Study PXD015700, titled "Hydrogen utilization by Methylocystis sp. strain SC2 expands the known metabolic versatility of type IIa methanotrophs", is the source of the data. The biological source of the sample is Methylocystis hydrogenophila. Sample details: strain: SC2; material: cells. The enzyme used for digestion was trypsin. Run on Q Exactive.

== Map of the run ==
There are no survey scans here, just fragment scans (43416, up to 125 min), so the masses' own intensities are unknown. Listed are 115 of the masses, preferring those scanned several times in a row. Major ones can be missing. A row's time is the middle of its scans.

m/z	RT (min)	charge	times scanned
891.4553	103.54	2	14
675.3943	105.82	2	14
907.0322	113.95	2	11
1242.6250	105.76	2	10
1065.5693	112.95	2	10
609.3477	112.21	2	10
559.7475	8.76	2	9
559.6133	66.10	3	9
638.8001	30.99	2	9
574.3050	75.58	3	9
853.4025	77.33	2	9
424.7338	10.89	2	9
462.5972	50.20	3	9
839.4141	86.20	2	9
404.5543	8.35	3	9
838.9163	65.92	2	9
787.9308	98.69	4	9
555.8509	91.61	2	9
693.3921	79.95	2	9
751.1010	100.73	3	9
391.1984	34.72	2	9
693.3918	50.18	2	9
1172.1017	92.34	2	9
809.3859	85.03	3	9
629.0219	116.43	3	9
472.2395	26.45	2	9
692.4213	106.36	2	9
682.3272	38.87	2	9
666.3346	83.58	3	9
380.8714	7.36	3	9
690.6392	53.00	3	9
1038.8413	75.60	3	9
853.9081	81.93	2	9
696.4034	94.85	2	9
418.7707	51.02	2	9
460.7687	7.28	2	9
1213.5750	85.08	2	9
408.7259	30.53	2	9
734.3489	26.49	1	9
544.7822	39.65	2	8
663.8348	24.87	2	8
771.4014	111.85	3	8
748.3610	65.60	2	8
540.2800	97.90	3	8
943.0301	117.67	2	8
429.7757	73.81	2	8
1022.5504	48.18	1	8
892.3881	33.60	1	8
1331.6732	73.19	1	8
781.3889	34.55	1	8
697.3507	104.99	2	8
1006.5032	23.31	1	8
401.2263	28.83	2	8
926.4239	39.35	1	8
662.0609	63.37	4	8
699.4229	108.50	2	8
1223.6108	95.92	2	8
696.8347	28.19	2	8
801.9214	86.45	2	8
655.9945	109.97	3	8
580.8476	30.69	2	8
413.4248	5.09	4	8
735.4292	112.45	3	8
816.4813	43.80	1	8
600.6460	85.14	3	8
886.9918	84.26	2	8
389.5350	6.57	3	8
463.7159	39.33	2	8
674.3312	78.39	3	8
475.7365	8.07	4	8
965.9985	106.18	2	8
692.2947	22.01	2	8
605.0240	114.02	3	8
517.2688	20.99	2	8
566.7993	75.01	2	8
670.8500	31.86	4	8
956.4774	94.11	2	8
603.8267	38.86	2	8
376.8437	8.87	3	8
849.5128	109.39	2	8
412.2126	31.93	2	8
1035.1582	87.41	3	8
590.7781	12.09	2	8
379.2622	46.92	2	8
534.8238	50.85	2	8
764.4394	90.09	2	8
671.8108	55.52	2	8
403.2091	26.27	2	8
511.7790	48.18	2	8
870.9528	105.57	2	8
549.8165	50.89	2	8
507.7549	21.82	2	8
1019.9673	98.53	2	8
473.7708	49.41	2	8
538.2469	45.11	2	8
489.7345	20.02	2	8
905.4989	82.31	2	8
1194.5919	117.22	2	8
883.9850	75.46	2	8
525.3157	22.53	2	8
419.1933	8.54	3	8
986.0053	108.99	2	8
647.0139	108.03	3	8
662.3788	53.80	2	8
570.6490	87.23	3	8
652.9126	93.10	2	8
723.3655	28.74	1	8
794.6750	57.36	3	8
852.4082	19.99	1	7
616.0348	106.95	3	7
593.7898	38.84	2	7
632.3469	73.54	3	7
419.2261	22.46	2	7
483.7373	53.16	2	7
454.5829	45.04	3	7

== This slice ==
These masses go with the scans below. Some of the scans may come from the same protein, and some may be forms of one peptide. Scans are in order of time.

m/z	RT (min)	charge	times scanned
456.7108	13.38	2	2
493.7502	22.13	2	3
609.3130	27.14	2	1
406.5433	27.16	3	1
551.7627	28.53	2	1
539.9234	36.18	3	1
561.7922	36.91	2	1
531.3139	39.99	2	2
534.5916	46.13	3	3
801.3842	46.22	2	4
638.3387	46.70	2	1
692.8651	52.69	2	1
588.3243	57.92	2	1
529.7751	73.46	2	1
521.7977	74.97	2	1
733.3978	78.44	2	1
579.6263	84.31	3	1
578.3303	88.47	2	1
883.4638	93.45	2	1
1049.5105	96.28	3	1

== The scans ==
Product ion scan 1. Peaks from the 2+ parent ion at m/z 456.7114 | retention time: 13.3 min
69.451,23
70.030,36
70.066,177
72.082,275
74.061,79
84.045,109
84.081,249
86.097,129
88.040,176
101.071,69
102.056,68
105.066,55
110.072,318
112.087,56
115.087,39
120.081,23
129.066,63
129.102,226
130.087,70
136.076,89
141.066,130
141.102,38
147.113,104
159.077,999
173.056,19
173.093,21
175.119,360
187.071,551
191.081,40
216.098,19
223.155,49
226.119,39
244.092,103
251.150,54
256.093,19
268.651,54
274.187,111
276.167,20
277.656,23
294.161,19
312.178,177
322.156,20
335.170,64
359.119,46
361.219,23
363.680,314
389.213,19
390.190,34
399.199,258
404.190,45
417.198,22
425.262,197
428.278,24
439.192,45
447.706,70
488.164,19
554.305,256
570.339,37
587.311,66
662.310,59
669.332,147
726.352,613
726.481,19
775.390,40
Possible peptides:
- DAGDELHR - 0.99
Assignments:
69.451,23 (?)
70.030,36 (?)
70.066,177 (?)
72.082,275 (?)
74.061,79 (?)
84.045,109 (imm E-H2O)
84.081,249 (?)
86.097,129 (imm L/I)
88.040,176 (a(1))
101.071,69 (int. AG-CO)
102.056,68 (imm E)
105.066,55 (?)
110.072,318 (imm H)
112.087,56 (imm R-NH3)
115.087,39 (?)
120.081,23 (?)
129.066,63 (int. AG)
129.102,226 (?)
130.087,70 (?)
136.076,89 (?)
141.066,130 (?)
141.102,38 (?)
147.113,104 (?)
159.077,999 (a(2))
173.056,19 (int. GD)
173.093,21 (?)
175.119,360 (y(1))
187.071,551 (b(2))
191.081,40 (?)
216.098,19 (a(3))
223.155,49 (int. LH-CO)
226.119,39 (?)
244.092,103 (b(3))
251.150,54 (int. LH)
256.093,19 (?)
268.651,54 (y(4)-H2O 2+)
274.187,111 (?)
276.167,20 (?)
277.656,23 (y(4) 2+)
294.161,19 (?)
312.178,177 (y(2))
322.156,20 (?)
335.170,64 (y(5) 2+)
359.119,46 (b(4))
361.219,23 (?)
363.680,314 (y(6) 2+)
389.213,19 (?)
390.190,34 (y(7)-H2O 2+)
399.199,258 (y(7) 2+)
404.190,45 (?)
417.198,22 (?)
425.262,197 (y(3))
428.278,24 (?)
439.192,45 (?)
447.706,70 (parent-H2O 2+)
488.164,19 (b(5))
554.305,256 (y(4))
570.339,37 (?)
587.311,66 (?)
662.310,59 (?)
669.332,147 (y(5))
726.352,613 (y(6))
726.481,19 (?)
775.390,40 (?)

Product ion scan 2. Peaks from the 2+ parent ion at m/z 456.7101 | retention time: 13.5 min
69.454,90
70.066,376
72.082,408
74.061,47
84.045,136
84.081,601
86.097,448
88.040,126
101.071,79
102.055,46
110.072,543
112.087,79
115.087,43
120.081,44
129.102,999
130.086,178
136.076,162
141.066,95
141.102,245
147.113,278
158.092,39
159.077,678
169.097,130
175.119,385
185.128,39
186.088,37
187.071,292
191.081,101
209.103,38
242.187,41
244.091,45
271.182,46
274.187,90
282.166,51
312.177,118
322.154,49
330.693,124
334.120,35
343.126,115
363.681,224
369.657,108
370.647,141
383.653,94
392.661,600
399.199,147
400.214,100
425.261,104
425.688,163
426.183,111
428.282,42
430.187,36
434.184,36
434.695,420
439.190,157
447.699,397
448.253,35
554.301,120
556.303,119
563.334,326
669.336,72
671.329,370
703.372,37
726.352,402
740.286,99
Same precursor as scan 1 and at about the same time. Recurring here: that scan's y(1), y(2), y(3), y(4), y(5), y(6), y(6) 2+ and y(7) 2+.
Possible peptides:
- DAGDELHR - 0.99
Assignments:
69.454,90 (?)
70.066,376 (?)
72.082,408 (?)
74.061,47 (?)
84.045,136 (imm E-H2O)
84.081,601 (?)
86.097,448 (imm L/I)
88.040,126 (a(1))
101.071,79 (?)
102.055,46 (imm E)
110.072,543 (imm H)
112.087,79 (imm R-NH3)
115.087,43 (?)
120.081,44 (?)
129.102,999 (?)
130.086,178 (?)
136.076,162 (?)
141.066,95 (?)
141.102,245 (?)
147.113,278 (?)
158.092,39 (y(1)-NH3)
159.077,678 (a(2))
169.097,130 (?)
175.119,385 (y(1))
185.128,39 (?)
186.088,37 (?)
187.071,292 (b(2))
191.081,101 (?)
209.103,38 (?)
242.187,41 (?)
244.091,45 (b(3))
271.182,46 (?)
274.187,90 (?)
282.166,51 (?)
312.177,118 (y(2))
322.154,49 (?)
330.693,124 (?)
334.120,35 (?)
343.126,115 (?)
363.681,224 (y(6) 2+)
369.657,108 (b(7) 2+)
370.647,141 (?)
383.653,94 (?)
392.661,600 (?)
399.199,147 (y(7) 2+)
400.214,100 (?)
425.261,104 (y(3))
425.688,163 (?)
426.183,111 (?)
428.282,42 (?)
430.187,36 (?)
434.184,36 (?)
434.695,420 (?)
439.190,157 (?)
447.699,397 (parent-H2O 2+)
448.253,35 (?)
554.301,120 (y(4))
556.303,119 (?)
563.334,326 (?)
669.336,72 (y(5))
671.329,370 (?)
703.372,37 (?)
726.352,402 (y(6))
740.286,99 (?)

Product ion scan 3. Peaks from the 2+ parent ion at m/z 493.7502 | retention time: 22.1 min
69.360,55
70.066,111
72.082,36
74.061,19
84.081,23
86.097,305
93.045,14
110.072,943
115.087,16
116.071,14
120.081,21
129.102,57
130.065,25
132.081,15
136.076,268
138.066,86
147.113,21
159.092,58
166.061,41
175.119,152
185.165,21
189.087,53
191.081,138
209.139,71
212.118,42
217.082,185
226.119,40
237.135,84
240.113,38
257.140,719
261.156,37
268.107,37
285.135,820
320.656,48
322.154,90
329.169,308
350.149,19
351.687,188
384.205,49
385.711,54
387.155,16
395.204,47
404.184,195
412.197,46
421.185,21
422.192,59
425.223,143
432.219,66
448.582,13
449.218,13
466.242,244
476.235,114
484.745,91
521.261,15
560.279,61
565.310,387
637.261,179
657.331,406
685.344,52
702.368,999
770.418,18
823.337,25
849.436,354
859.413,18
Possible peptides:
- HFHVAGYR - 0.99
Assignments:
69.360,55 (?)
70.066,111 (?)
72.082,36 (imm V)
74.061,19 (?)
84.081,23 (?)
86.097,305 (?)
93.045,14 (?)
110.072,943 (imm H)
115.087,16 (?)
116.071,14 (?)
120.081,21 (imm F)
129.102,57 (?)
130.065,25 (?)
132.081,15 (?)
136.076,268 (imm Y)
138.066,86 (?)
147.113,21 (?)
159.092,58 (?)
166.061,41 (?)
175.119,152 (y(1))
185.165,21 (?)
189.087,53 (?)
191.081,138 (?)
209.139,71 (int. HV-CO)
212.118,42 (?)
217.082,185 (?)
226.119,40 (?)
237.135,84 (int. HV)
240.113,38 (?)
257.140,719 (a(2))
261.156,37 (?)
268.107,37 (?)
285.135,820 (b(2))
320.656,48 (?)
322.154,90 (?)
329.169,308 (?)
350.149,19 (?)
351.687,188 (y(6) 2+)
384.205,49 (int. FHV)
385.711,54 (?)
387.155,16 (?)
395.204,47 (y(3))
404.184,195 (b(3)-H2O)
412.197,46 (?)
421.185,21 (?)
422.192,59 (b(3))
425.223,143 (y(7) 2+)
432.219,66 (?)
448.582,13 (?)
449.218,13 (y(4)-NH3)
466.242,244 (y(4))
476.235,114 (?)
484.745,91 (parent-H2O 2+)
521.261,15 (b(4))
560.279,61 (?)
565.310,387 (y(5))
637.261,179 (?)
657.331,406 (?)
685.344,52 (y(6)-NH3)
702.368,999 (y(6))
770.418,18 (?)
823.337,25 (?)
849.436,354 (y(7))
859.413,18 (?)

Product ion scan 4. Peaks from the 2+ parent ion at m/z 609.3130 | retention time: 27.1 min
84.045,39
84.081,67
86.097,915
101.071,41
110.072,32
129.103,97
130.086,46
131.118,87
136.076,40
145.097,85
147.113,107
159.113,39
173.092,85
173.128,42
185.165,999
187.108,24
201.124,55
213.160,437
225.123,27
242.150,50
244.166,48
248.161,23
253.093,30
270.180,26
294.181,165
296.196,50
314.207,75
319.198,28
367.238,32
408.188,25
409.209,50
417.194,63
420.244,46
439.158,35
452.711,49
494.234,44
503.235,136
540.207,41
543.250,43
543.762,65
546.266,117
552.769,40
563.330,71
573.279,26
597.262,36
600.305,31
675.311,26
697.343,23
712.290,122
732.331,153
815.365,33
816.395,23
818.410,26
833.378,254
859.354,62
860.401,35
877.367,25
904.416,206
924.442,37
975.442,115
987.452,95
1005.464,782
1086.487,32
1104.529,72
Possible peptides:
- IVTATGEHDFK - 0.99
Assignments:
84.045,39 (imm E-H2O)
84.081,67 (imm K-NH3)
86.097,915 (imm L/I)
101.071,41 (?)
110.072,32 (imm H)
129.103,97 (y(1)-H2O)
130.086,46 (y(1)-NH3)
131.118,87 (?)
136.076,40 (?)
145.097,85 (int. TA-CO)
147.113,107 (y(1))
159.113,39 (?)
173.092,85 (int. TA)
173.128,42 (int. VT-CO)
185.165,999 (a(2))
187.108,24 (?)
201.124,55 (int. VT)
213.160,437 (b(2))
225.123,27 (?)
242.150,50 (?)
244.166,48 (?)
248.161,23 (?)
253.093,30 (int. HD)
270.180,26 (?)
294.181,165 (y(2))
296.196,50 (b(3)-H2O)
314.207,75 (b(3))
319.198,28 (?)
367.238,32 (b(4)-H2O)
408.188,25 (y(7)-H2O 2+)
409.209,50 (y(3))
417.194,63 (y(7) 2+)
420.244,46 (?)
439.158,35 (int. GEHD)
452.711,49 (y(8) 2+)
494.234,44 (y(9)-H2O 2+)
503.235,136 (y(9) 2+)
540.207,41 (?)
543.250,43 (?)
543.762,65 (y(10)-H2O 2+)
546.266,117 (y(4))
552.769,40 (y(10) 2+)
563.330,71 (?)
573.279,26 (?)
597.262,36 (?)
600.305,31 (parent-H2O 2+)
675.311,26 (y(5))
697.343,23 (?)
712.290,122 (?)
732.331,153 (y(6))
815.365,33 (y(7)-H2O)
816.395,23 (?)
818.410,26 (?)
833.378,254 (y(7))
859.354,62 (?)
860.401,35 (?)
877.367,25 (?)
904.416,206 (y(8))
924.442,37 (b(9))
975.442,115 (?)
987.452,95 (y(9)-H2O)
1005.464,782 (y(9))
1086.487,32 (?)
1104.529,72 (y(10))

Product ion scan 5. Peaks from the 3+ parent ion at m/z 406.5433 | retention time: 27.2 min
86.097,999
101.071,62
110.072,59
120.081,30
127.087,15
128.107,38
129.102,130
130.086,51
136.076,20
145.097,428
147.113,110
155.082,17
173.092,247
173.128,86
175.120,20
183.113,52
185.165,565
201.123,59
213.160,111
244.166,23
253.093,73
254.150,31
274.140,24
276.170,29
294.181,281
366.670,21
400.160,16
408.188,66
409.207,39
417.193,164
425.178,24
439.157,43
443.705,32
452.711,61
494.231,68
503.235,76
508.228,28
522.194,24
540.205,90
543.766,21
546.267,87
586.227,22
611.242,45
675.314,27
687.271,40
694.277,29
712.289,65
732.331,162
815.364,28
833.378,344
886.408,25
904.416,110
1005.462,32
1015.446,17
Same neutral mass as scan 4, at another charge and at about the same time. The peaks in common include that scan's y(5), y(6), y(7), y(7) 2+, y(8), y(8) 2+, y(9) and y(9) 2+.
Possible peptides:
- IVTATGEHDFK - 0.99
Assignments:
86.097,999 (imm L/I)
101.071,62 (?)
110.072,59 (imm H)
120.081,30 (imm F)
127.087,15 (?)
128.107,38 (?)
129.102,130 (y(1)-H2O)
130.086,51 (y(1)-NH3)
136.076,20 (?)
145.097,428 (int. TA-CO)
147.113,110 (y(1))
155.082,17 (int. TA-H2O)
173.092,247 (int. TA)
173.128,86 (int. VT-CO)
175.120,20 (?)
183.113,52 (int. VT-H2O)
185.165,565 (a(2))
201.123,59 (int. VT)
213.160,111 (b(2))
244.166,23 (?)
253.093,73 (int. HD)
254.150,31 (?)
274.140,24 (int. TAT)
276.170,29 (y(2)-H2O)
294.181,281 (y(2))
366.670,21 (y(6) 2+)
400.160,16 (int. HDF)
408.188,66 (y(7)-H2O 2+)
409.207,39 (y(3))
417.193,164 (y(7) 2+)
425.178,24 (int. TGEH)
439.157,43 (int. GEHD)
443.705,32 (y(8)-H2O 2+)
452.711,61 (y(8) 2+)
494.231,68 (y(9)-H2O 2+)
503.235,76 (y(9) 2+)
508.228,28 (?)
522.194,24 (?)
540.205,90 (?)
543.766,21 (y(10)-H2O 2+)
546.267,87 (y(4))
586.227,22 (?)
611.242,45 (?)
675.314,27 (y(5))
687.271,40 (?)
694.277,29 (?)
712.289,65 (?)
732.331,162 (y(6))
815.364,28 (y(7)-H2O)
833.378,344 (y(7))
886.408,25 (y(8)-H2O)
904.416,110 (y(8))
1005.462,32 (y(9))
1015.446,17 (?)

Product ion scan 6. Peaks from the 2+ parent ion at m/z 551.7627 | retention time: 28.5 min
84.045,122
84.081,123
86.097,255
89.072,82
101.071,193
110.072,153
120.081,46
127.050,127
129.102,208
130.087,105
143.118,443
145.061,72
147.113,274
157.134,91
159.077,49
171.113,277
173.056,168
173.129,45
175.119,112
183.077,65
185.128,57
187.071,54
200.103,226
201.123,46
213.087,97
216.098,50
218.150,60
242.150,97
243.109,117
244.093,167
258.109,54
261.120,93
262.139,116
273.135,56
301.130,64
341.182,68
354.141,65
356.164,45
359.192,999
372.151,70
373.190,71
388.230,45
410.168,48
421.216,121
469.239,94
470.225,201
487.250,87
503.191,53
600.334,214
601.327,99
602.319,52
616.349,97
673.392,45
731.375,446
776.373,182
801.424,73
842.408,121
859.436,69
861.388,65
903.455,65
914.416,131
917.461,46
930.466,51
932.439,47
Possible peptides:
- GDAQMLQPDK - 0.99
Assignments:
84.045,122 (imm Q-NH3)
84.081,123 (imm K-NH3)
86.097,255 (imm L/I)
89.072,82 (?)
101.071,193 (imm Q)
110.072,153 (?)
120.081,46 (?)
127.050,127 (?)
129.102,208 (y(1)-H2O)
130.087,105 (y(1)-NH3)
143.118,443 (?)
145.061,72 (a(2))
147.113,274 (y(1))
157.134,91 (?)
159.077,49 (int. DA-CO)
171.113,277 (?)
173.056,168 (b(2))
173.129,45 (?)
175.119,112 (?)
183.077,65 (?)
185.128,57 (?)
187.071,54 (int. DA)
200.103,226 (int. AQ)
201.123,46 (?)
213.087,97 (int. PD)
216.098,50 (a(3))
218.150,60 (?)
242.150,97 (int. LQ)
243.109,117 (?)
244.093,167 (b(3))
258.109,54 (?)
261.120,93 (?)
262.139,116 (y(2))
273.135,56 (?)
301.130,64 (?)
341.182,68 (y(3)-H2O)
354.141,65 (b(4)-H2O)
356.164,45 (?)
359.192,999 (y(3))
372.151,70 (b(4))
373.190,71 (int. QML)
388.230,45 (?)
410.168,48 (?)
421.216,121 (y(7)-H2O 2+)
469.239,94 (y(4)-H2O)
470.225,201 (y(4)-NH3)
487.250,87 (y(4))
503.191,53 (b(5))
600.334,214 (y(5))
601.327,99 (?)
602.319,52 (?)
616.349,97 (?)
673.392,45 (?)
731.375,446 (y(6))
776.373,182 (?)
801.424,73 (?)
842.408,121 (y(7)-NH3)
859.436,69 (y(7))
861.388,65 (?)
903.455,65 (?)
914.416,131 (?)
917.461,46 (?)
930.466,51 (y(8))
932.439,47 (?)

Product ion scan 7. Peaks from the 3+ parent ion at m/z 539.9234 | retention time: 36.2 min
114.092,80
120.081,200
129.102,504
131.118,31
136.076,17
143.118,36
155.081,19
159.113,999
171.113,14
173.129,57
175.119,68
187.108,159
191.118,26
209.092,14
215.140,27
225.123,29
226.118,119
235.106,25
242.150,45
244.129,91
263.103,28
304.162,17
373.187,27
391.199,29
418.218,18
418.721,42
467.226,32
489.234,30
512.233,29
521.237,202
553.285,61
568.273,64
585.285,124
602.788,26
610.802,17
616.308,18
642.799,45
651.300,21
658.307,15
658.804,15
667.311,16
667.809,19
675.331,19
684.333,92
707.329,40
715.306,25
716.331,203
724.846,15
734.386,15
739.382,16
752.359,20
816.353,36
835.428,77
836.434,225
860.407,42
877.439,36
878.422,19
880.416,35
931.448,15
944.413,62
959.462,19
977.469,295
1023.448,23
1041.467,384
Possible peptides:
- SVFDKPGATM(ox)TYER - 0.99
Assignments:
114.092,80 (?)
120.081,200 (imm F)
129.102,504 (?)
131.118,31 (?)
136.076,17 (imm Y)
143.118,36 (?)
155.081,19 (int. PG)
159.113,999 (a(2))
171.113,14 (?)
173.129,57 (?)
175.119,68 (y(1))
187.108,159 (b(2))
191.118,26 (?)
209.092,14 (?)
215.140,27 (?)
225.123,29 (?)
226.118,119 (int. PGA)
235.106,25 (int. FD-CO)
242.150,45 (?)
244.129,91 (int. DK)
263.103,28 (int. FD)
304.162,17 (y(2))
373.187,27 (?)
391.199,29 (int. FDK)
418.218,18 (?)
418.721,42 (?)
467.226,32 (y(3))
489.234,30 (y(9)-CH4SO 2+)
512.233,29 (y(9)-H2O 2+)
521.237,202 (y(9) 2+)
553.285,61 (y(10)-CH4SO 2+)
568.273,64 (y(4))
585.285,124 (y(10) 2+)
602.788,26 (?)
610.802,17 (y(11)-CH4SO 2+)
616.308,18 (?)
642.799,45 (y(11) 2+)
651.300,21 (?)
658.307,15 (?)
658.804,15 (?)
667.311,16 (?)
667.809,19 (?)
675.331,19 (?)
684.333,92 (y(12)-CH4SO 2+)
707.329,40 (y(12)-H2O 2+)
715.306,25 (y(5))
716.331,203 (y(12) 2+)
724.846,15 (?)
734.386,15 (?)
739.382,16 (?)
752.359,20 (y(6)-CH4SO)
816.353,36 (y(6))
835.428,77 (?)
836.434,225 (?)
860.407,42 (?)
877.439,36 (?)
878.422,19 (?)
880.416,35 (y(8)-CH4SO)
931.448,15 (?)
944.413,62 (y(8))
959.462,19 (?)
977.469,295 (y(9)-CH4SO)
1023.448,23 (y(9)-H2O)
1041.467,384 (y(9))

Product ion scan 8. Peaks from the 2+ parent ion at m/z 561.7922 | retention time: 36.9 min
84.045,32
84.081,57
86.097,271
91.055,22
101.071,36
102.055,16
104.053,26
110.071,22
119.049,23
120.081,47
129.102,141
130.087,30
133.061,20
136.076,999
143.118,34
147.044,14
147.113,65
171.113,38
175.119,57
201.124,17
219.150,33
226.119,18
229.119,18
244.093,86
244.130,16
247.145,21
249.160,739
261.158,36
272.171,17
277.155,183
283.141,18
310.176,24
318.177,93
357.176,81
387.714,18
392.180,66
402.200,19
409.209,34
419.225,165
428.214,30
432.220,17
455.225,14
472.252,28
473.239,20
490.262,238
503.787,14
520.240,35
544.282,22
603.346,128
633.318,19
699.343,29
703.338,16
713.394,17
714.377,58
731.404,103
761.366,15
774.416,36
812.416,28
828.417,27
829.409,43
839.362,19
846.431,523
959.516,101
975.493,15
Possible peptides: no confident match

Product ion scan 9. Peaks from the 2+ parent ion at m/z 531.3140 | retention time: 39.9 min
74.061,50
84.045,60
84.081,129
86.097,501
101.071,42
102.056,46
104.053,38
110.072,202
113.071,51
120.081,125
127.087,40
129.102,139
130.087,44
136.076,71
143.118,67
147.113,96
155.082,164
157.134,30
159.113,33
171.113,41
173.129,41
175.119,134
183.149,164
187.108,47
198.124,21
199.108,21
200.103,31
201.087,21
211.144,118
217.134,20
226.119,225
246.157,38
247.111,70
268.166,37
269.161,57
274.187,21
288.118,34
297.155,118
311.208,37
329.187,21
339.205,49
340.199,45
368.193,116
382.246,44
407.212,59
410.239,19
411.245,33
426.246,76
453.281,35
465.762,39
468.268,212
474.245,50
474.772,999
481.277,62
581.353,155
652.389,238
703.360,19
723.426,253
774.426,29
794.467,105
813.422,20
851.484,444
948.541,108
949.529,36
Possible peptides:
- LPGAAAIGHVR - 0.99
Assignments:
74.061,50 (?)
84.045,60 (?)
84.081,129 (?)
86.097,501 (imm L/I)
101.071,42 (?)
102.056,46 (?)
104.053,38 (?)
110.072,202 (imm H)
113.071,51 (?)
120.081,125 (?)
127.087,40 (int. PG-CO)
129.102,139 (?)
130.087,44 (?)
136.076,71 (?)
143.118,67 (int. IG-CO)
147.113,96 (?)
155.082,164 (int. PG)
157.134,30 (?)
159.113,33 (?)
171.113,41 (int. IG)
173.129,41 (?)
175.119,134 (y(1))
183.149,164 (a(2))
187.108,47 (?)
198.124,21 (?)
199.108,21 (?)
200.103,31 (int. GAA)
201.087,21 (?)
211.144,118 (b(2))
217.134,20 (?)
226.119,225 (int. PGA)
246.157,38 (?)
247.111,70 (?)
268.166,37 (b(3))
269.161,57 (?)
274.187,21 (y(2))
288.118,34 (?)
297.155,118 (int. PGAA)
311.208,37 (a(4))
329.187,21 (?)
339.205,49 (b(4))
340.199,45 (?)
368.193,116 (int. PGAAA)
382.246,44 (a(5))
407.212,59 (?)
410.239,19 (b(5))
411.245,33 (y(3))
426.246,76 (y(9) 2+)
453.281,35 (a(6))
465.762,39 (?)
468.268,212 (y(4))
474.245,50 (?)
474.772,999 (y(10) 2+)
481.277,62 (b(6))
581.353,155 (y(5))
652.389,238 (y(6))
703.360,19 (?)
723.426,253 (y(7))
774.426,29 (?)
794.467,105 (y(8))
813.422,20 (?)
851.484,444 (y(9))
948.541,108 (y(10))
949.529,36 (?)

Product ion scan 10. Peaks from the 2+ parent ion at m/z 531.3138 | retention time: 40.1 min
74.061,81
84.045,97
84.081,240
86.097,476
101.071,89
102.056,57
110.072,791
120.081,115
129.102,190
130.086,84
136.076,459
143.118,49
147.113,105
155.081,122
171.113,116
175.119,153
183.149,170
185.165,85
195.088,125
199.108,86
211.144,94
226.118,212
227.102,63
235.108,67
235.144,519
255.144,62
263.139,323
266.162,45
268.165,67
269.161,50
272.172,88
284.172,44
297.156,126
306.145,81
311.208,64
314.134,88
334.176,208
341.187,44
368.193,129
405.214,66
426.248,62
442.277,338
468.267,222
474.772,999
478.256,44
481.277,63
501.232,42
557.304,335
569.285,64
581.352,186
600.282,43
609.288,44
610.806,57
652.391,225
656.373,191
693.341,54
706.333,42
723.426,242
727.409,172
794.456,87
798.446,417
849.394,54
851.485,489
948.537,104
Same precursor as scan 9 and at about the same time. Recurring here: that scan's y(5), y(6), y(7), y(8), y(9), y(9) 2+, y(10) and y(10) 2+.
Possible peptides:
- LPGAAAIGHVR - 0.99
Assignments:
74.061,81 (?)
84.045,97 (?)
84.081,240 (?)
86.097,476 (imm L/I)
101.071,89 (?)
102.056,57 (?)
110.072,791 (imm H)
120.081,115 (?)
129.102,190 (?)
130.086,84 (?)
136.076,459 (?)
143.118,49 (int. IG-CO)
147.113,105 (?)
155.081,122 (int. PG)
171.113,116 (int. IG)
175.119,153 (y(1))
183.149,170 (a(2))
185.165,85 (?)
195.088,125 (int. GH)
199.108,86 (?)
211.144,94 (b(2))
226.118,212 (int. PGA)
227.102,63 (?)
235.108,67 (?)
235.144,519 (?)
255.144,62 (?)
263.139,323 (?)
266.162,45 (?)
268.165,67 (b(3))
269.161,50 (?)
272.172,88 (?)
284.172,44 (?)
297.156,126 (int. PGAA)
306.145,81 (?)
311.208,64 (?)
314.134,88 (?)
334.176,208 (?)
341.187,44 (?)
368.193,129 (int. PGAAA)
405.214,66 (?)
426.248,62 (y(9) 2+)
442.277,338 (?)
468.267,222 (y(4))
474.772,999 (y(10) 2+)
478.256,44 (?)
481.277,63 (b(6))
501.232,42 (?)
557.304,335 (?)
569.285,64 (?)
581.352,186 (y(5))
600.282,43 (?)
609.288,44 (?)
610.806,57 (?)
652.391,225 (y(6))
656.373,191 (?)
693.341,54 (?)
706.333,42 (?)
723.426,242 (y(7))
727.409,172 (?)
794.456,87 (y(8))
798.446,417 (?)
849.394,54 (?)
851.485,489 (y(9))
948.537,104 (y(10))
Likely also present: VYAAVDAVPR, charge 2, m/z 530.79; its peaks: b(2) 263.14, y(2) 272.17, b(3) 334.18, b(4) 405.21, y(4) 442.28, y(5) 557.30, y(6) 656.37, y(7) 727.41, y(8) 798.45

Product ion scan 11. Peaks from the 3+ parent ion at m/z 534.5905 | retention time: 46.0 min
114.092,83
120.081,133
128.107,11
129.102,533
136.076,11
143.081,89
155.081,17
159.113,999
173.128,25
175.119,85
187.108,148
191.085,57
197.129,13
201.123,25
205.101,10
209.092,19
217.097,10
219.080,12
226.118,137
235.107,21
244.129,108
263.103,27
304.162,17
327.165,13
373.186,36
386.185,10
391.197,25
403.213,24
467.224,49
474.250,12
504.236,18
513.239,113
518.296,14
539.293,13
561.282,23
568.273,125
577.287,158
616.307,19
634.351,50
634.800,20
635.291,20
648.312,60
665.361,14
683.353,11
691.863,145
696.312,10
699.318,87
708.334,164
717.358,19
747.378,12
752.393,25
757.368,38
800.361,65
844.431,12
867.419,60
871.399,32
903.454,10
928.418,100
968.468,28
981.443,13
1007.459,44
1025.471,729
Compared with scan 7, the neutral mass is about 16.00 Da lighter. Recurring here: scan 7's b(2), y(1), y(2), y(3) and y(4). Shifted by that mass, divided by the ion's charge: that scan's y(5) to 699.32, y(6) to 800.36, y(8) to 928.42, y(9) to 1025.47, y(9) 2+ to 513.24.
Possible peptides:
- SVFDKPGATMTYER - 0.99
Assignments:
114.092,83 (?)
120.081,133 (imm F)
128.107,11 (?)
129.102,533 (?)
136.076,11 (imm Y)
143.081,89 (?)
155.081,17 (int. PG)
159.113,999 (a(2))
173.128,25 (?)
175.119,85 (y(1))
187.108,148 (b(2))
191.085,57 (?)
197.129,13 (?)
201.123,25 (?)
205.101,10 (?)
209.092,19 (?)
217.097,10 (?)
219.080,12 (?)
226.118,137 (int. PGA)
235.107,21 (int. FD-CO)
244.129,108 (int. DK)
263.103,27 (int. FD)
304.162,17 (y(2))
327.165,13 (int. PGAT)
373.186,36 (?)
386.185,10 (?)
391.197,25 (int. FDK)
403.213,24 (?)
467.224,49 (y(3))
474.250,12 (?)
504.236,18 (y(9)-H2O 2+)
513.239,113 (y(9) 2+)
518.296,14 (?)
539.293,13 (?)
561.282,23 (?)
568.273,125 (y(4))
577.287,158 (?)
616.307,19 (?)
634.351,50 (?)
634.800,20 (y(11) 2+)
635.291,20 (?)
648.312,60 (?)
665.361,14 (?)
683.353,11 (?)
691.863,145 (?)
696.312,10 (?)
699.318,87 (y(5))
708.334,164 (y(12) 2+)
717.358,19 (?)
747.378,12 (?)
752.393,25 (?)
757.368,38 (?)
800.361,65 (y(6))
844.431,12 (?)
867.419,60 (?)
871.399,32 (y(7))
903.454,10 (b(9))
928.418,100 (y(8))
968.468,28 (?)
981.443,13 (?)
1007.459,44 (y(9)-H2O)
1025.471,729 (y(9))
Likely also present: VTDSFTIER, charge 2, m/z 534.27; its peaks: b(2) 201.12, y(4) 518.30, y(5) 665.36, y(6) 752.39, y(7) 867.42, y(8) 968.47

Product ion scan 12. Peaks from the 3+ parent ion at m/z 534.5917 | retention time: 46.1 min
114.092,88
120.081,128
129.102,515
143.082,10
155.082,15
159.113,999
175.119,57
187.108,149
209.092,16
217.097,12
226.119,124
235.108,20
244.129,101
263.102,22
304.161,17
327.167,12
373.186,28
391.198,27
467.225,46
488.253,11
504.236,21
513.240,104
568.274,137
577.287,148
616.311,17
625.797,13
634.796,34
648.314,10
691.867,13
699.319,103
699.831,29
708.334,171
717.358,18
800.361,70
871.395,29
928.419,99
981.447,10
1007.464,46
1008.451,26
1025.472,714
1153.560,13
The same precursor as scan 11 and at about the same time. The peaks in common include that scan's y(5), y(6), y(7), y(8), y(9), y(9) 2+, y(11) 2+ and y(12) 2+.
Possible peptides:
- SVFDKPGATMTYER - 0.99
Assignments:
114.092,88 (?)
120.081,128 (imm F)
129.102,515 (?)
143.082,10 (?)
155.082,15 (int. PG)
159.113,999 (a(2))
175.119,57 (y(1))
187.108,149 (b(2))
209.092,16 (?)
217.097,12 (?)
226.119,124 (int. PGA)
235.108,20 (int. FD-CO)
244.129,101 (int. DK)
263.102,22 (int. FD)
304.161,17 (y(2))
327.167,12 (int. PGAT)
373.186,28 (?)
391.198,27 (int. FDK)
467.225,46 (y(3))
488.253,11 (int. FDKP)
504.236,21 (y(9)-H2O 2+)
513.240,104 (y(9) 2+)
568.274,137 (y(4))
577.287,148 (?)
616.311,17 (?)
625.797,13 (y(11)-H2O 2+)
634.796,34 (y(11) 2+)
648.314,10 (?)
691.867,13 (?)
699.319,103 (y(5))
699.831,29 (?)
708.334,171 (y(12) 2+)
717.358,18 (?)
800.361,70 (y(6))
871.395,29 (y(7))
928.419,99 (y(8))
981.447,10 (?)
1007.464,46 (y(9)-H2O)
1008.451,26 (y(9)-NH3)
1025.472,714 (y(9))
1153.560,13 (y(10))

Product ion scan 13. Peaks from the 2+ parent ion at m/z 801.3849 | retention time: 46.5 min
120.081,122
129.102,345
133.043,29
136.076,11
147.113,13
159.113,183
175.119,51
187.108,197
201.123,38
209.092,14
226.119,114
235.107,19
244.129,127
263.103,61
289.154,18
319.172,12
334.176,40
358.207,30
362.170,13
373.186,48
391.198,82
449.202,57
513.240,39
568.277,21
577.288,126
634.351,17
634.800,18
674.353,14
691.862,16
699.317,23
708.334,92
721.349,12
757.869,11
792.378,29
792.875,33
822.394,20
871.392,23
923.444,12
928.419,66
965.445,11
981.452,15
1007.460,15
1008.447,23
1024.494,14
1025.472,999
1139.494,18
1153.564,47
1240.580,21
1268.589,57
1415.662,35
The same neutral mass as scan 12, in a different charge state and at about the same time. The peaks in common include scan 12's y(5), y(7), y(8), y(9), y(9) 2+, y(10), y(11) 2+ and y(12) 2+.
Possible peptides:
- SVFDKPGATMTYER - 0.99
Assignments:
120.081,122 (imm F)
129.102,345 (?)
133.043,29 (?)
136.076,11 (imm Y)
147.113,13 (?)
159.113,183 (a(2))
175.119,51 (y(1))
187.108,197 (b(2))
201.123,38 (?)
209.092,14 (?)
226.119,114 (int. PGA)
235.107,19 (int. FD-CO)
244.129,127 (int. DK)
263.103,61 (int. FD)
289.154,18 (?)
319.172,12 (?)
334.176,40 (b(3))
358.207,30 (?)
362.170,13 (int. VFD)
373.186,48 (?)
391.198,82 (int. FDK)
449.202,57 (b(4))
513.240,39 (y(9) 2+)
568.277,21 (y(4))
577.288,126 (?)
634.351,17 (?)
634.800,18 (y(11) 2+)
674.353,14 (b(6))
691.862,16 (?)
699.317,23 (y(5))
708.334,92 (y(12) 2+)
721.349,12 (?)
757.869,11 (y(13) 2+)
792.378,29 (parent-H2O 2+)
792.875,33 (parent-NH3 2+)
822.394,20 (?)
871.392,23 (y(7))
923.444,12 (?)
928.419,66 (y(8))
965.445,11 (?)
981.452,15 (?)
1007.460,15 (y(9)-H2O)
1008.447,23 (y(9)-NH3)
1024.494,14 (?)
1025.472,999 (y(9))
1139.494,18 (?)
1153.564,47 (y(10))
1240.580,21 (?)
1268.589,57 (y(11))
1415.662,35 (y(12))

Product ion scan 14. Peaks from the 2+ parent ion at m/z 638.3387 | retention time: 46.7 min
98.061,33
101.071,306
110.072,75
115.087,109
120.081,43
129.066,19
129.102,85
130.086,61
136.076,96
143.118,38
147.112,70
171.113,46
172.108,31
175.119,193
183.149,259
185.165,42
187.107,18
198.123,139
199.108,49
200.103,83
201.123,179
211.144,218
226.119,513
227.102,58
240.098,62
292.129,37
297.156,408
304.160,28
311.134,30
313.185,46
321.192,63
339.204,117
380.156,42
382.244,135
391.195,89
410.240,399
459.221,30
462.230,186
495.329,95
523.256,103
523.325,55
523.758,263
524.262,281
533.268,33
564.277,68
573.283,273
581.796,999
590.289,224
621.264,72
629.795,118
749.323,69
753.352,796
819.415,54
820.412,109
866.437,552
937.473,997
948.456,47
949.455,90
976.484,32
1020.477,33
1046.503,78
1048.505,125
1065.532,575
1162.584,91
Possible peptides:
- LPQAIYQASER - 0.99
Assignments:
98.061,33 (?)
101.071,306 (imm Q)
110.072,75 (?)
115.087,109 (?)
120.081,43 (?)
129.066,19 (?)
129.102,85 (?)
130.086,61 (?)
136.076,96 (imm Y)
143.118,38 (?)
147.112,70 (?)
171.113,46 (?)
172.108,31 (int. QA-CO)
175.119,193 (y(1))
183.149,259 (a(2))
185.165,42 (?)
187.107,18 (?)
198.123,139 (int. PQ-CO)
199.108,49 (?)
200.103,83 (int. QA)
201.123,179 (?)
211.144,218 (b(2))
226.119,513 (int. PQ)
227.102,58 (?)
240.098,62 (?)
292.129,37 (int. YQ)
297.156,408 (int. PQA)
304.160,28 (y(2))
311.134,30 (?)
313.185,46 (int. QAI)
321.192,63 (b(3)-H2O)
339.204,117 (b(3))
380.156,42 (?)
382.244,135 (a(4))
391.195,89 (y(3))
410.240,399 (b(4))
459.221,30 (?)
462.230,186 (y(4))
495.329,95 (a(5))
523.256,103 (?)
523.325,55 (b(5))
523.758,263 (?)
524.262,281 (y(9)-H2O 2+)
533.268,33 (y(9) 2+)
564.277,68 (?)
573.283,273 (y(10)-NH3 2+)
581.796,999 (y(10) 2+)
590.289,224 (y(5))
621.264,72 (?)
629.795,118 (?)
749.323,69 (?)
753.352,796 (y(6))
819.415,54 (?)
820.412,109 (?)
866.437,552 (y(7))
937.473,997 (y(8))
948.456,47 (?)
949.455,90 (?)
976.484,32 (?)
1020.477,33 (?)
1046.503,78 (?)
1048.505,125 (y(9)-NH3)
1065.532,575 (y(9))
1162.584,91 (y(10))

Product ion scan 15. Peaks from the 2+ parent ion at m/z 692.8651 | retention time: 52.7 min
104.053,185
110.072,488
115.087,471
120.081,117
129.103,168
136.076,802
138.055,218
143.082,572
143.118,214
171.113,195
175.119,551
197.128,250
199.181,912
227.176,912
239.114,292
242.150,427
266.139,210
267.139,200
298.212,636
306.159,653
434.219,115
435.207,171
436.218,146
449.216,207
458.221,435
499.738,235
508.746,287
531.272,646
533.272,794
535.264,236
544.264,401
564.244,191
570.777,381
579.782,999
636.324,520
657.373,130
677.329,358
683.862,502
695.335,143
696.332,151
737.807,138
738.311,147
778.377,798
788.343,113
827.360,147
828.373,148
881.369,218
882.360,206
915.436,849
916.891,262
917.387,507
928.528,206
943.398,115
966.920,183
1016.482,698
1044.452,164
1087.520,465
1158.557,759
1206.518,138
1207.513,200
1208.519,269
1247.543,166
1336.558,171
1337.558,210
Possible peptides:
- LLAATHTLEEMR - 0.99
Assignments:
104.053,185 (imm M)
110.072,488 (imm H)
115.087,471 (int. AA-CO)
120.081,117 (?)
129.103,168 (?)
136.076,802 (?)
138.055,218 (?)
143.082,572 (int. AA)
143.118,214 (?)
171.113,195 (?)
175.119,551 (y(1))
197.128,250 (?)
199.181,912 (a(2))
227.176,912 (b(2))
239.114,292 (int. TH)
242.150,427 (?)
266.139,210 (?)
267.139,200 (?)
298.212,636 (b(3))
306.159,653 (y(2))
434.219,115 (?)
435.207,171 (y(3))
436.218,146 (?)
449.216,207 (y(7)-H2O 2+)
458.221,435 (y(7) 2+)
499.738,235 (y(8)-H2O 2+)
508.746,287 (y(8) 2+)
531.272,646 (?)
533.272,794 (?)
535.264,236 (y(9)-H2O 2+)
544.264,401 (y(9) 2+)
564.244,191 (y(4))
570.777,381 (y(10)-H2O 2+)
579.782,999 (y(10) 2+)
636.324,520 (y(11) 2+)
657.373,130 (?)
677.329,358 (y(5))
683.862,502 (parent-H2O 2+)
695.335,143 (?)
696.332,151 (?)
737.807,138 (?)
738.311,147 (?)
778.377,798 (y(6))
788.343,113 (?)
827.360,147 (?)
828.373,148 (?)
881.369,218 (?)
882.360,206 (?)
915.436,849 (y(7))
916.891,262 (?)
917.387,507 (?)
928.528,206 (?)
943.398,115 (?)
966.920,183 (?)
1016.482,698 (y(8))
1044.452,164 (?)
1087.520,465 (y(9))
1158.557,759 (y(10))
1206.518,138 (?)
1207.513,200 (?)
1208.519,269 (?)
1247.543,166 (?)
1336.558,171 (?)
1337.558,210 (?)

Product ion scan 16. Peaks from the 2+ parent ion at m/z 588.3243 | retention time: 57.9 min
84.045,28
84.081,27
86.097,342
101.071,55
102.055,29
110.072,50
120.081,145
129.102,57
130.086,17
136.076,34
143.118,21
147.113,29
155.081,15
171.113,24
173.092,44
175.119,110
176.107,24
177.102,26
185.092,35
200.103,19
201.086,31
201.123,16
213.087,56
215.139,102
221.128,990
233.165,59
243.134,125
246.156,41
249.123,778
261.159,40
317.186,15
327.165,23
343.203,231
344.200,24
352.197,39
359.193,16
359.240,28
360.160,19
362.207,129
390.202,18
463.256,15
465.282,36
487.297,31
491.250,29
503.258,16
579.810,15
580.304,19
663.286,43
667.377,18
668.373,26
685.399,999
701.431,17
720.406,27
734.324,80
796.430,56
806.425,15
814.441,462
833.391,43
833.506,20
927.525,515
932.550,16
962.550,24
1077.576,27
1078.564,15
Possible peptides:
- TFIEPTQIAR - 0.99
Assignments:
84.045,28 (imm E-H2O)
84.081,27 (?)
86.097,342 (imm L/I)
101.071,55 (imm Q)
102.055,29 (imm E)
110.072,50 (?)
120.081,145 (imm F)
129.102,57 (?)
130.086,17 (?)
136.076,34 (?)
143.118,21 (?)
147.113,29 (?)
155.081,15 (?)
171.113,24 (?)
173.092,44 (?)
175.119,110 (y(1))
176.107,24 (?)
177.102,26 (?)
185.092,35 (?)
200.103,19 (?)
201.086,31 (?)
201.123,16 (?)
213.087,56 (?)
215.139,102 (?)
221.128,990 (a(2))
233.165,59 (int. FI-CO)
243.134,125 (int. IE)
246.156,41 (y(2))
249.123,778 (b(2))
261.159,40 (int. FI)
317.186,15 (?)
327.165,23 (int. PTQ)
343.203,231 (y(6) 2+)
344.200,24 (b(3)-H2O)
352.197,39 (?)
359.193,16 (?)
359.240,28 (y(3))
360.160,19 (?)
362.207,129 (b(3))
390.202,18 (int. FIE)
463.256,15 (a(4))
465.282,36 (?)
487.297,31 (y(4))
491.250,29 (b(4))
503.258,16 (?)
579.810,15 (parent-NH3 2+)
580.304,19 (?)
663.286,43 (?)
667.377,18 (?)
668.373,26 (y(6)-NH3)
685.399,999 (y(6))
701.431,17 (?)
720.406,27 (?)
734.324,80 (?)
796.430,56 (y(7)-H2O)
806.425,15 (?)
814.441,462 (y(7))
833.391,43 (?)
833.506,20 (?)
927.525,515 (y(8))
932.550,16 (?)
962.550,24 (?)
1077.576,27 (?)
1078.564,15 (?)
Likely also present: ITHLPTGIVVAC(cam)QAER, charge 3, m/z 588.99; its peaks: b(2) 215.14, b(3) 352.20, b(4) 465.28, y(4) 503.26, y(5) 663.29, b(7) 720.41, y(6) 734.32, y(7) 833.39, b(9) 932.55

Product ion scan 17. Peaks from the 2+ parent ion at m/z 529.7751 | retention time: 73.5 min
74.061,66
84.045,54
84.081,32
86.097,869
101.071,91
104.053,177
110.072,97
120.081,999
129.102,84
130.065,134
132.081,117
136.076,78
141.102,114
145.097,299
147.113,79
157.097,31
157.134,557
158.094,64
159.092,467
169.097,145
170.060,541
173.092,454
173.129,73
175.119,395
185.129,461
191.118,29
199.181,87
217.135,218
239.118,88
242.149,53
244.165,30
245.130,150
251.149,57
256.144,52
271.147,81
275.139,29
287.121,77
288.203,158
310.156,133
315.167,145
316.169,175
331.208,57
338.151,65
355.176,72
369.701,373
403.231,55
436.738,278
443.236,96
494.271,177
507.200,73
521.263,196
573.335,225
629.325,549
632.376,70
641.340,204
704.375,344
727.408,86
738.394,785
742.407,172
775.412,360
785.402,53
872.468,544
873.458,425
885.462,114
Possible peptides:
- WPAMGVELR - 0.99
Assignments:
74.061,66 (?)
84.045,54 (imm E-H2O)
84.081,32 (?)
86.097,869 (imm L/I)
101.071,91 (?)
104.053,177 (imm M)
110.072,97 (?)
120.081,999 (?)
129.102,84 (?)
130.065,134 (?)
132.081,117 (?)
136.076,78 (?)
141.102,114 (?)
145.097,299 (?)
147.113,79 (?)
157.097,31 (?)
157.134,557 (?)
158.094,64 (y(1)-NH3)
159.092,467 (imm W)
169.097,145 (?)
170.060,541 (?)
173.092,454 (?)
173.129,73 (?)
175.119,395 (y(1))
185.129,461 (?)
191.118,29 (?)
199.181,87 (?)
217.135,218 (?)
239.118,88 (?)
242.149,53 (?)
244.165,30 (?)
245.130,150 (?)
251.149,57 (?)
256.144,52 (a(2))
271.147,81 (?)
275.139,29 (?)
287.121,77 (?)
288.203,158 (y(2))
310.156,133 (?)
315.167,145 (?)
316.169,175 (?)
331.208,57 (?)
338.151,65 (?)
355.176,72 (b(3))
369.701,373 (?)
403.231,55 (?)
436.738,278 (y(8) 2+)
443.236,96 (?)
494.271,177 (?)
507.200,73 (?)
521.263,196 (parent-NH3 2+)
573.335,225 (y(5))
629.325,549 (?)
632.376,70 (?)
641.340,204 (?)
704.375,344 (y(6))
727.408,86 (?)
738.394,785 (?)
742.407,172 (?)
775.412,360 (y(7))
785.402,53 (?)
872.468,544 (y(8))
873.458,425 (?)
885.462,114 (?)

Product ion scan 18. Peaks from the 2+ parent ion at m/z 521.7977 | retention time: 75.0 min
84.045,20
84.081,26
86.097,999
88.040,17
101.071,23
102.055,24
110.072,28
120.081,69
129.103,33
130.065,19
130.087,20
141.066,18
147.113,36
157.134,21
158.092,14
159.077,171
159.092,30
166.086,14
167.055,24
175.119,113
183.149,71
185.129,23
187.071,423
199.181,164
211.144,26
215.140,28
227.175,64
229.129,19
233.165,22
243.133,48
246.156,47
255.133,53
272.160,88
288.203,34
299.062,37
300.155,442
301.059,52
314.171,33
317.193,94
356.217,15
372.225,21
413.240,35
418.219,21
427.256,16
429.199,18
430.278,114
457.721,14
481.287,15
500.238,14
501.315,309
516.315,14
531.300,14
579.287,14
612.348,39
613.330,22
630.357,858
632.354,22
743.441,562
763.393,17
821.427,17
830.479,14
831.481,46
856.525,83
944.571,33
Possible peptides:
- DALIEALAAR - 0.99
Assignments:
84.045,20 (imm E-H2O)
84.081,26 (?)
86.097,999 (imm L/I)
88.040,17 (a(1))
101.071,23 (?)
102.055,24 (imm E)
110.072,28 (?)
120.081,69 (?)
129.103,33 (?)
130.065,19 (?)
130.087,20 (?)
141.066,18 (?)
147.113,36 (?)
157.134,21 (int. AL-CO)
158.092,14 (y(1)-NH3)
159.077,171 (a(2))
159.092,30 (?)
166.086,14 (?)
167.055,24 (?)
175.119,113 (y(1))
183.149,71 (?)
185.129,23 (int. AL)
187.071,423 (b(2))
199.181,164 (int. LI-CO)
211.144,26 (?)
215.140,28 (int. IE-CO)
227.175,64 (int. LI)
229.129,19 (y(2)-NH3)
233.165,22 (?)
243.133,48 (int. IE)
246.156,47 (y(2))
255.133,53 (?)
272.160,88 (a(3))
288.203,34 (?)
299.062,37 (?)
300.155,442 (b(3))
301.059,52 (?)
314.171,33 (int. IEA)
317.193,94 (y(3))
356.217,15 (int. LIE)
372.225,21 (y(7) 2+)
413.240,35 (b(4))
418.219,21 (?)
427.256,16 (int. ALIE)
429.199,18 (?)
430.278,114 (y(4))
457.721,14 (?)
481.287,15 (?)
500.238,14 (?)
501.315,309 (y(5))
516.315,14 (?)
531.300,14 (?)
579.287,14 (?)
612.348,39 (y(6)-H2O)
613.330,22 (?)
630.357,858 (y(6))
632.354,22 (?)
743.441,562 (y(7))
763.393,17 (?)
821.427,17 (?)
830.479,14 (?)
831.481,46 (?)
856.525,83 (y(8))
944.571,33 (?)

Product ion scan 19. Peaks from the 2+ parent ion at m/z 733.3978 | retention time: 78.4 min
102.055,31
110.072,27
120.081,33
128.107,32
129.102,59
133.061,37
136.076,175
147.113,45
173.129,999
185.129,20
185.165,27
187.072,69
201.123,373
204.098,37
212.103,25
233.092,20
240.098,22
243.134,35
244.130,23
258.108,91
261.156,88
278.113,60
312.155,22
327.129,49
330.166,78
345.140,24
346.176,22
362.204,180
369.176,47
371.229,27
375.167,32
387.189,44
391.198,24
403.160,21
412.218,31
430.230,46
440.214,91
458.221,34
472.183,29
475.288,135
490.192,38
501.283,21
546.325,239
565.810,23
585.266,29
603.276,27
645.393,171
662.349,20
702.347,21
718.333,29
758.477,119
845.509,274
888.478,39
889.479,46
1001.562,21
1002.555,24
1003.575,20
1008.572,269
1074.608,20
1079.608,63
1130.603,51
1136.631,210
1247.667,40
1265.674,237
Possible peptides:
- SIEGAYSLVALTNK - 0.99
Assignments:
102.055,31 (imm E)
110.072,27 (?)
120.081,33 (?)
128.107,32 (?)
129.102,59 (y(1)-H2O)
133.061,37 (?)
136.076,175 (imm Y)
147.113,45 (y(1))
173.129,999 (a(2))
185.129,20 (int. AL)
185.165,27 (?)
187.072,69 (int. EG)
201.123,373 (b(2))
204.098,37 (?)
212.103,25 (?)
233.092,20 (?)
240.098,22 (int. EGA-H2O)
243.134,35 (int. IE)
244.130,23 (y(2)-NH3)
258.108,91 (int. EGA)
261.156,88 (y(2))
278.113,60 (?)
312.155,22 (b(3)-H2O)
327.129,49 (?)
330.166,78 (b(3))
345.140,24 (?)
346.176,22 (?)
362.204,180 (y(3))
369.176,47 (b(4)-H2O)
371.229,27 (y(7)-NH3 2+)
375.167,32 (?)
387.189,44 (b(4))
391.198,24 (?)
403.160,21 (?)
412.218,31 (?)
430.230,46 (a(5))
440.214,91 (b(5)-H2O)
458.221,34 (b(5))
472.183,29 (?)
475.288,135 (y(4))
490.192,38 (?)
501.283,21 (?)
546.325,239 (y(5))
565.810,23 (?)
585.266,29 (?)
603.276,27 (b(6)-H2O)
645.393,171 (y(6))
662.349,20 (?)
702.347,21 (?)
718.333,29 (?)
758.477,119 (y(7))
845.509,274 (y(8))
888.478,39 (?)
889.479,46 (?)
1001.562,21 (?)
1002.555,24 (?)
1003.575,20 (?)
1008.572,269 (y(9))
1074.608,20 (?)
1079.608,63 (y(10))
1130.603,51 (?)
1136.631,210 (y(11))
1247.667,40 (y(12)-H2O)
1265.674,237 (y(12))

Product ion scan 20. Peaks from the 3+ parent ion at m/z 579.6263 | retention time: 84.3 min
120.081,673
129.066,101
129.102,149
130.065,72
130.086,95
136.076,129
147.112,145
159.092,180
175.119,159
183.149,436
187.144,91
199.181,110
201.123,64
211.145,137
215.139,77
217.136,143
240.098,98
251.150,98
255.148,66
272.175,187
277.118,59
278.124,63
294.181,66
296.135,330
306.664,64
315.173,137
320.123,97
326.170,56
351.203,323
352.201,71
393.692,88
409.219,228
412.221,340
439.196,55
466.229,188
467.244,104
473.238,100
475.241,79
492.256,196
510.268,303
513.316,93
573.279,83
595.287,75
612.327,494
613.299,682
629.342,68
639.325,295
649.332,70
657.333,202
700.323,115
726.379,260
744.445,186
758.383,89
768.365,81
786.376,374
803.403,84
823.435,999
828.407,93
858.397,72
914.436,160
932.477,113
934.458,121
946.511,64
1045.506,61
Possible peptides:
- SAHLTFEQPIFDGFK - 0.99
Assignments:
120.081,673 (imm F)
129.066,101 (?)
129.102,149 (y(1)-H2O)
130.065,72 (?)
130.086,95 (y(1)-NH3)
136.076,129 (?)
147.112,145 (y(1))
159.092,180 (?)
175.119,159 (?)
183.149,436 (int. PI-CO)
187.144,91 (int. LT-CO)
199.181,110 (?)
201.123,64 (?)
211.145,137 (int. PI)
215.139,77 (int. LT)
217.136,143 (?)
240.098,98 (?)
251.150,98 (int. HL)
255.148,66 (?)
272.175,187 (?)
277.118,59 (int. FE)
278.124,63 (b(3)-H2O)
294.181,66 (y(2))
296.135,330 (b(3))
306.664,64 (?)
315.173,137 (?)
320.123,97 (int. FDG)
326.170,56 (?)
351.203,323 (y(3))
352.201,71 (int. HLT)
393.692,88 (b(7) 2+)
409.219,228 (b(4))
412.221,340 (y(7) 2+)
439.196,55 (?)
466.229,188 (y(4))
467.244,104 (y(8)-H2O 2+)
473.238,100 (int. PIFD)
475.241,79 (?)
492.256,196 (b(5)-H2O)
510.268,303 (b(5))
513.316,93 (?)
573.279,83 (?)
595.287,75 (y(5)-H2O)
612.327,494 (?)
613.299,682 (y(5))
629.342,68 (a(6))
639.325,295 (b(6)-H2O)
649.332,70 (?)
657.333,202 (b(6))
700.323,115 (?)
726.379,260 (y(6))
744.445,186 (?)
758.383,89 (a(7))
768.365,81 (b(7)-H2O)
786.376,374 (b(7))
803.403,84 (?)
823.435,999 (y(7))
828.407,93 (?)
858.397,72 (?)
914.436,160 (b(8))
932.477,113 (?)
934.458,121 (y(8)-NH3)
946.511,64 (?)
1045.506,61 (?)

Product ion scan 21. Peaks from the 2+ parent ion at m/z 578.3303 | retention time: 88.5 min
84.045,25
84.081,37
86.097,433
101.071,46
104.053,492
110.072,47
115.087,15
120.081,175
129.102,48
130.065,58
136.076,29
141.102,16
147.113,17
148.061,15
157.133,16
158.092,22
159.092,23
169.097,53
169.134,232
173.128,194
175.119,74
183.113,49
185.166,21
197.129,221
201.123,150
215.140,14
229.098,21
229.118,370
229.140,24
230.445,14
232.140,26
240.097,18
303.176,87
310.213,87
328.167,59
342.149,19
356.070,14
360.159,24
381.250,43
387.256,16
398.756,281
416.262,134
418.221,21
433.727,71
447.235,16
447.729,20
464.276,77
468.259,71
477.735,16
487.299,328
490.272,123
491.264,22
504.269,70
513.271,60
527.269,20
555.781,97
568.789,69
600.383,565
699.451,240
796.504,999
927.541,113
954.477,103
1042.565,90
Possible peptides:
- LDMPVLAIAGR - 0.99
Assignments:
84.045,25 (?)
84.081,37 (?)
86.097,433 (imm L/I)
101.071,46 (?)
104.053,492 (imm M)
110.072,47 (?)
115.087,15 (?)
120.081,175 (?)
129.102,48 (?)
130.065,58 (?)
136.076,29 (?)
141.102,16 (?)
147.113,17 (?)
148.061,15 (?)
157.133,16 (?)
158.092,22 (y(1)-NH3)
159.092,23 (?)
169.097,53 (?)
169.134,232 (int. PV-CO)
173.128,194 (?)
175.119,74 (y(1))
183.113,49 (?)
185.166,21 (?)
197.129,221 (int. PV)
201.123,150 (a(2))
215.140,14 (?)
229.098,21 (?)
229.118,370 (b(2))
229.140,24 (?)
230.445,14 (?)
232.140,26 (y(2))
240.097,18 (?)
303.176,87 (y(3))
310.213,87 (int. PVL)
328.167,59 (int. MPV)
342.149,19 (b(3)-H2O)
356.070,14 (?)
360.159,24 (b(3))
381.250,43 (int. PVLA)
387.256,16 (?)
398.756,281 (y(8) 2+)
416.262,134 (y(4))
418.221,21 (?)
433.727,71 (?)
447.235,16 (?)
447.729,20 (?)
464.276,77 (y(9) 2+)
468.259,71 (?)
477.735,16 (?)
487.299,328 (y(5))
490.272,123 (?)
491.264,22 (?)
504.269,70 (?)
513.271,60 (y(10)-NH3 2+)
527.269,20 (?)
555.781,97 (?)
568.789,69 (?)
600.383,565 (y(6))
699.451,240 (y(7))
796.504,999 (y(8))
927.541,113 (y(9))
954.477,103 (?)
1042.565,90 (y(10))

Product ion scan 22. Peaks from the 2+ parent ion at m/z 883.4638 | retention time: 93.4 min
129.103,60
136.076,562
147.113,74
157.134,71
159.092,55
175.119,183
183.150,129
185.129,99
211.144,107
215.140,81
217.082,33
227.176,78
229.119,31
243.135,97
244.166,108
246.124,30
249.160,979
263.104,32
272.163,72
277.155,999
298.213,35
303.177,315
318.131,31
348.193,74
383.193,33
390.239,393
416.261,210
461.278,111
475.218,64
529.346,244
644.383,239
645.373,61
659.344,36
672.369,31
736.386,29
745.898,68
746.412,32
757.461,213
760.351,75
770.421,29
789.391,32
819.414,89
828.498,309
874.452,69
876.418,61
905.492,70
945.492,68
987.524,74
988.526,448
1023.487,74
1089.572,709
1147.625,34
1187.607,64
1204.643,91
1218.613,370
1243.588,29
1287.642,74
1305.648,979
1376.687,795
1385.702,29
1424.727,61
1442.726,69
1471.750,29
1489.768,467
Possible peptides:
- YILASETC(cam)ALDIIGAR - 0.99
Assignments:
129.103,60 (?)
136.076,562 (imm Y)
147.113,74 (?)
157.134,71 (int. LA-CO)
159.092,55 (?)
175.119,183 (y(1))
183.150,129 (?)
185.129,99 (int. LA)
211.144,107 (?)
215.140,81 (?)
217.082,33 (int. SE)
227.176,78 (int. IL)
229.119,31 (int. LD)
243.135,97 (?)
244.166,108 (?)
246.124,30 (?)
249.160,979 (a(2))
263.104,32 (?)
272.163,72 (int. LAS)
277.155,999 (b(2))
298.213,35 (int. ILA)
303.177,315 (y(3))
318.131,31 (int. SET)
348.193,74 (?)
383.193,33 (?)
390.239,393 (b(3))
416.261,210 (y(4))
461.278,111 (b(4))
475.218,64 (?)
529.346,244 (y(5))
644.383,239 (?)
645.373,61 (?)
659.344,36 (b(6)-H2O)
672.369,31 (?)
736.386,29 (y(14)-H2O 2+)
745.898,68 (?)
746.412,32 (?)
757.461,213 (y(7))
760.351,75 (?)
770.421,29 (?)
789.391,32 (?)
819.414,89 (?)
828.498,309 (y(8))
874.452,69 (parent-H2O 2+)
876.418,61 (?)
905.492,70 (?)
945.492,68 (?)
987.524,74 (?)
988.526,448 (y(9))
1023.487,74 (?)
1089.572,709 (y(10))
1147.625,34 (?)
1187.607,64 (?)
1204.643,91 (?)
1218.613,370 (y(11))
1243.588,29 (?)
1287.642,74 (y(12)-H2O)
1305.648,979 (y(12))
1376.687,795 (y(13))
1385.702,29 (?)
1424.727,61 (?)
1442.726,69 (?)
1471.750,29 (y(14)-H2O)
1489.768,467 (y(14))

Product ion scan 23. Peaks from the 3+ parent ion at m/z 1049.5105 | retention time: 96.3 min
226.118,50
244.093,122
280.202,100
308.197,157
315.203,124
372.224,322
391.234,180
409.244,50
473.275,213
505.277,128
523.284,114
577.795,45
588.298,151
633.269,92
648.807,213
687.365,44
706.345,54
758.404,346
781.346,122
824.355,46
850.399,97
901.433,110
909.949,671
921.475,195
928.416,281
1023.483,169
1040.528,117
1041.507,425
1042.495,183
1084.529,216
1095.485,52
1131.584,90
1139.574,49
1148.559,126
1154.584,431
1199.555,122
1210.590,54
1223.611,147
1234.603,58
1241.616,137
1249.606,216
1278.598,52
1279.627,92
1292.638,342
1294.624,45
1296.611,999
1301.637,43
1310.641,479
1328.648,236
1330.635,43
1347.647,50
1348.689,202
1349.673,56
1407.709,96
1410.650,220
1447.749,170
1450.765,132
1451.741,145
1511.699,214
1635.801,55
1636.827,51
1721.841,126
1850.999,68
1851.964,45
Possible peptides:
- DAGATEVHFLISSPPITNPDYYGIDTPQK - 0.99
Assignments:
226.118,50 (int. PQ)
244.093,122 (b(3))
280.202,100 (?)
308.197,157 (int. PPI)
315.203,124 (?)
372.224,322 (y(3))
391.234,180 (?)
409.244,50 (int. PPIT)
473.275,213 (y(4))
505.277,128 (?)
523.284,114 (int. PPITN)
577.795,45 (b(11) 2+)
588.298,151 (y(5))
633.269,92 (?)
648.807,213 (y(11) 2+)
687.365,44 (?)
706.345,54 (?)
758.404,346 (y(7))
781.346,122 (b(8))
824.355,46 (?)
850.399,97 (?)
901.433,110 (y(16)-NH3 2+)
909.949,671 (y(16) 2+)
921.475,195 (y(8))
928.416,281 (b(9))
1023.483,169 (b(10)-H2O)
1040.528,117 (?)
1041.507,425 (b(10))
1042.495,183 (?)
1084.529,216 (y(9))
1095.485,52 (?)
1131.584,90 (?)
1139.574,49 (?)
1148.559,126 (?)
1154.584,431 (b(11))
1199.555,122 (y(10))
1210.590,54 (?)
1223.611,147 (b(12)-H2O)
1234.603,58 (?)
1241.616,137 (b(12))
1249.606,216 (?)
1278.598,52 (y(11)-H2O)
1279.627,92 (?)
1292.638,342 (?)
1294.624,45 (?)
1296.611,999 (y(11))
1301.637,43 (?)
1310.641,479 (b(13)-H2O)
1328.648,236 (b(13))
1330.635,43 (?)
1347.647,50 (?)
1348.689,202 (?)
1349.673,56 (?)
1407.709,96 (?)
1410.650,220 (y(12))
1447.749,170 (?)
1450.765,132 (?)
1451.741,145 (?)
1511.699,214 (y(13))
1635.801,55 (?)
1636.827,51 (?)
1721.841,126 (y(15))
1850.999,68 (?)
1851.964,45 (?)

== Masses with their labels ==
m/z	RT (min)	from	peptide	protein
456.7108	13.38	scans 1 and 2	DAGDELHR	ChbG/HpnK family deacetylase (A0ABX6EIX8)
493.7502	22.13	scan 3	HFHVAGYR	mbnB
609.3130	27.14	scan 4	IVTATGEHDFK	DUF192 domain-containing protein (A0ABX6EMD3)
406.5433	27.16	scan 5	IVTATGEHDFK	DUF192 domain-containing protein (A0ABX6EMD3)
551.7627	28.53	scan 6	GDAQMLQPDK	Sodium:solute symporter (A0ABX6EJX3)
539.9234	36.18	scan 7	SVFDKPGATM(ox)TYER	mbnB
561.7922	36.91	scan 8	unknown	-
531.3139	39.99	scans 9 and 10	LPGAAAIGHVR	purF
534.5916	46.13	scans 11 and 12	SVFDKPGATMTYER	mbnB
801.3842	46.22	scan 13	SVFDKPGATMTYER	mbnB
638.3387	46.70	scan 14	LPQAIYQASER	Sodium:solute symporter (A0ABX6EJX3)
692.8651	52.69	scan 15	LLAATHTLEEMR	purF
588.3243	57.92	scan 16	TFIEPTQIAR	purF
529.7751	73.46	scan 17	WPAMGVELR	ChbG/HpnK family deacetylase (A0ABX6EIX8)
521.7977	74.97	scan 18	DALIEALAAR	ChbG/HpnK family deacetylase (A0ABX6EIX8)
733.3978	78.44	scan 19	SIEGAYSLVALTNK	purF
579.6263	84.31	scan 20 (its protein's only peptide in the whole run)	SAHLTFEQPIFDGFK	TolC family outer membrane protein (A0ABX6EHD0) (rests on one peptide)
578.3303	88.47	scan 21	LDMPVLAIAGR	Alpha/beta hydrolase (A0ABX6EG19)
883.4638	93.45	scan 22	YILASETC(cam)ALDIIGAR	purF
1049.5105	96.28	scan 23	DAGATEVHFLISSPPITNPDYYGIDTPQK	purF

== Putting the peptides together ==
- Scans 1, 2, 17 and 18: 3 peptides of ChbG/HpnK family deacetylase (F7D13_12050, A0ABX6EIX8, Methylocystis rosea). These scans cover residues 45-53, 141-150 and 160-167 of its 303 residues.
- Scans 3, 7, 11, 12 and 13: 2 peptides of Methanobactin biosynthesis cassette protein MbnB (mbnB, A0ABX6EJ55, Methylocystis rosea). These scans cover residues 191-198 and 228-241 of its 275 residues.
- Scans 6 and 14: 2 peptides of Sodium:solute symporter (F7D13_06435, A0ABX6EJX3, Methylocystis rosea). These scans cover residues 344-354 and 581-590 of its 592 residues.
- Scans 9, 10, 15, 16, 19, 22 and 23: 6 peptides of Amidophosphoribosyltransferase (purF, A0A3G8M302, Methylocystis rosea). These scans cover residues 93-103, 183-196, 219-234, 342-351, 393-421 and 424-435 of its 498 residues.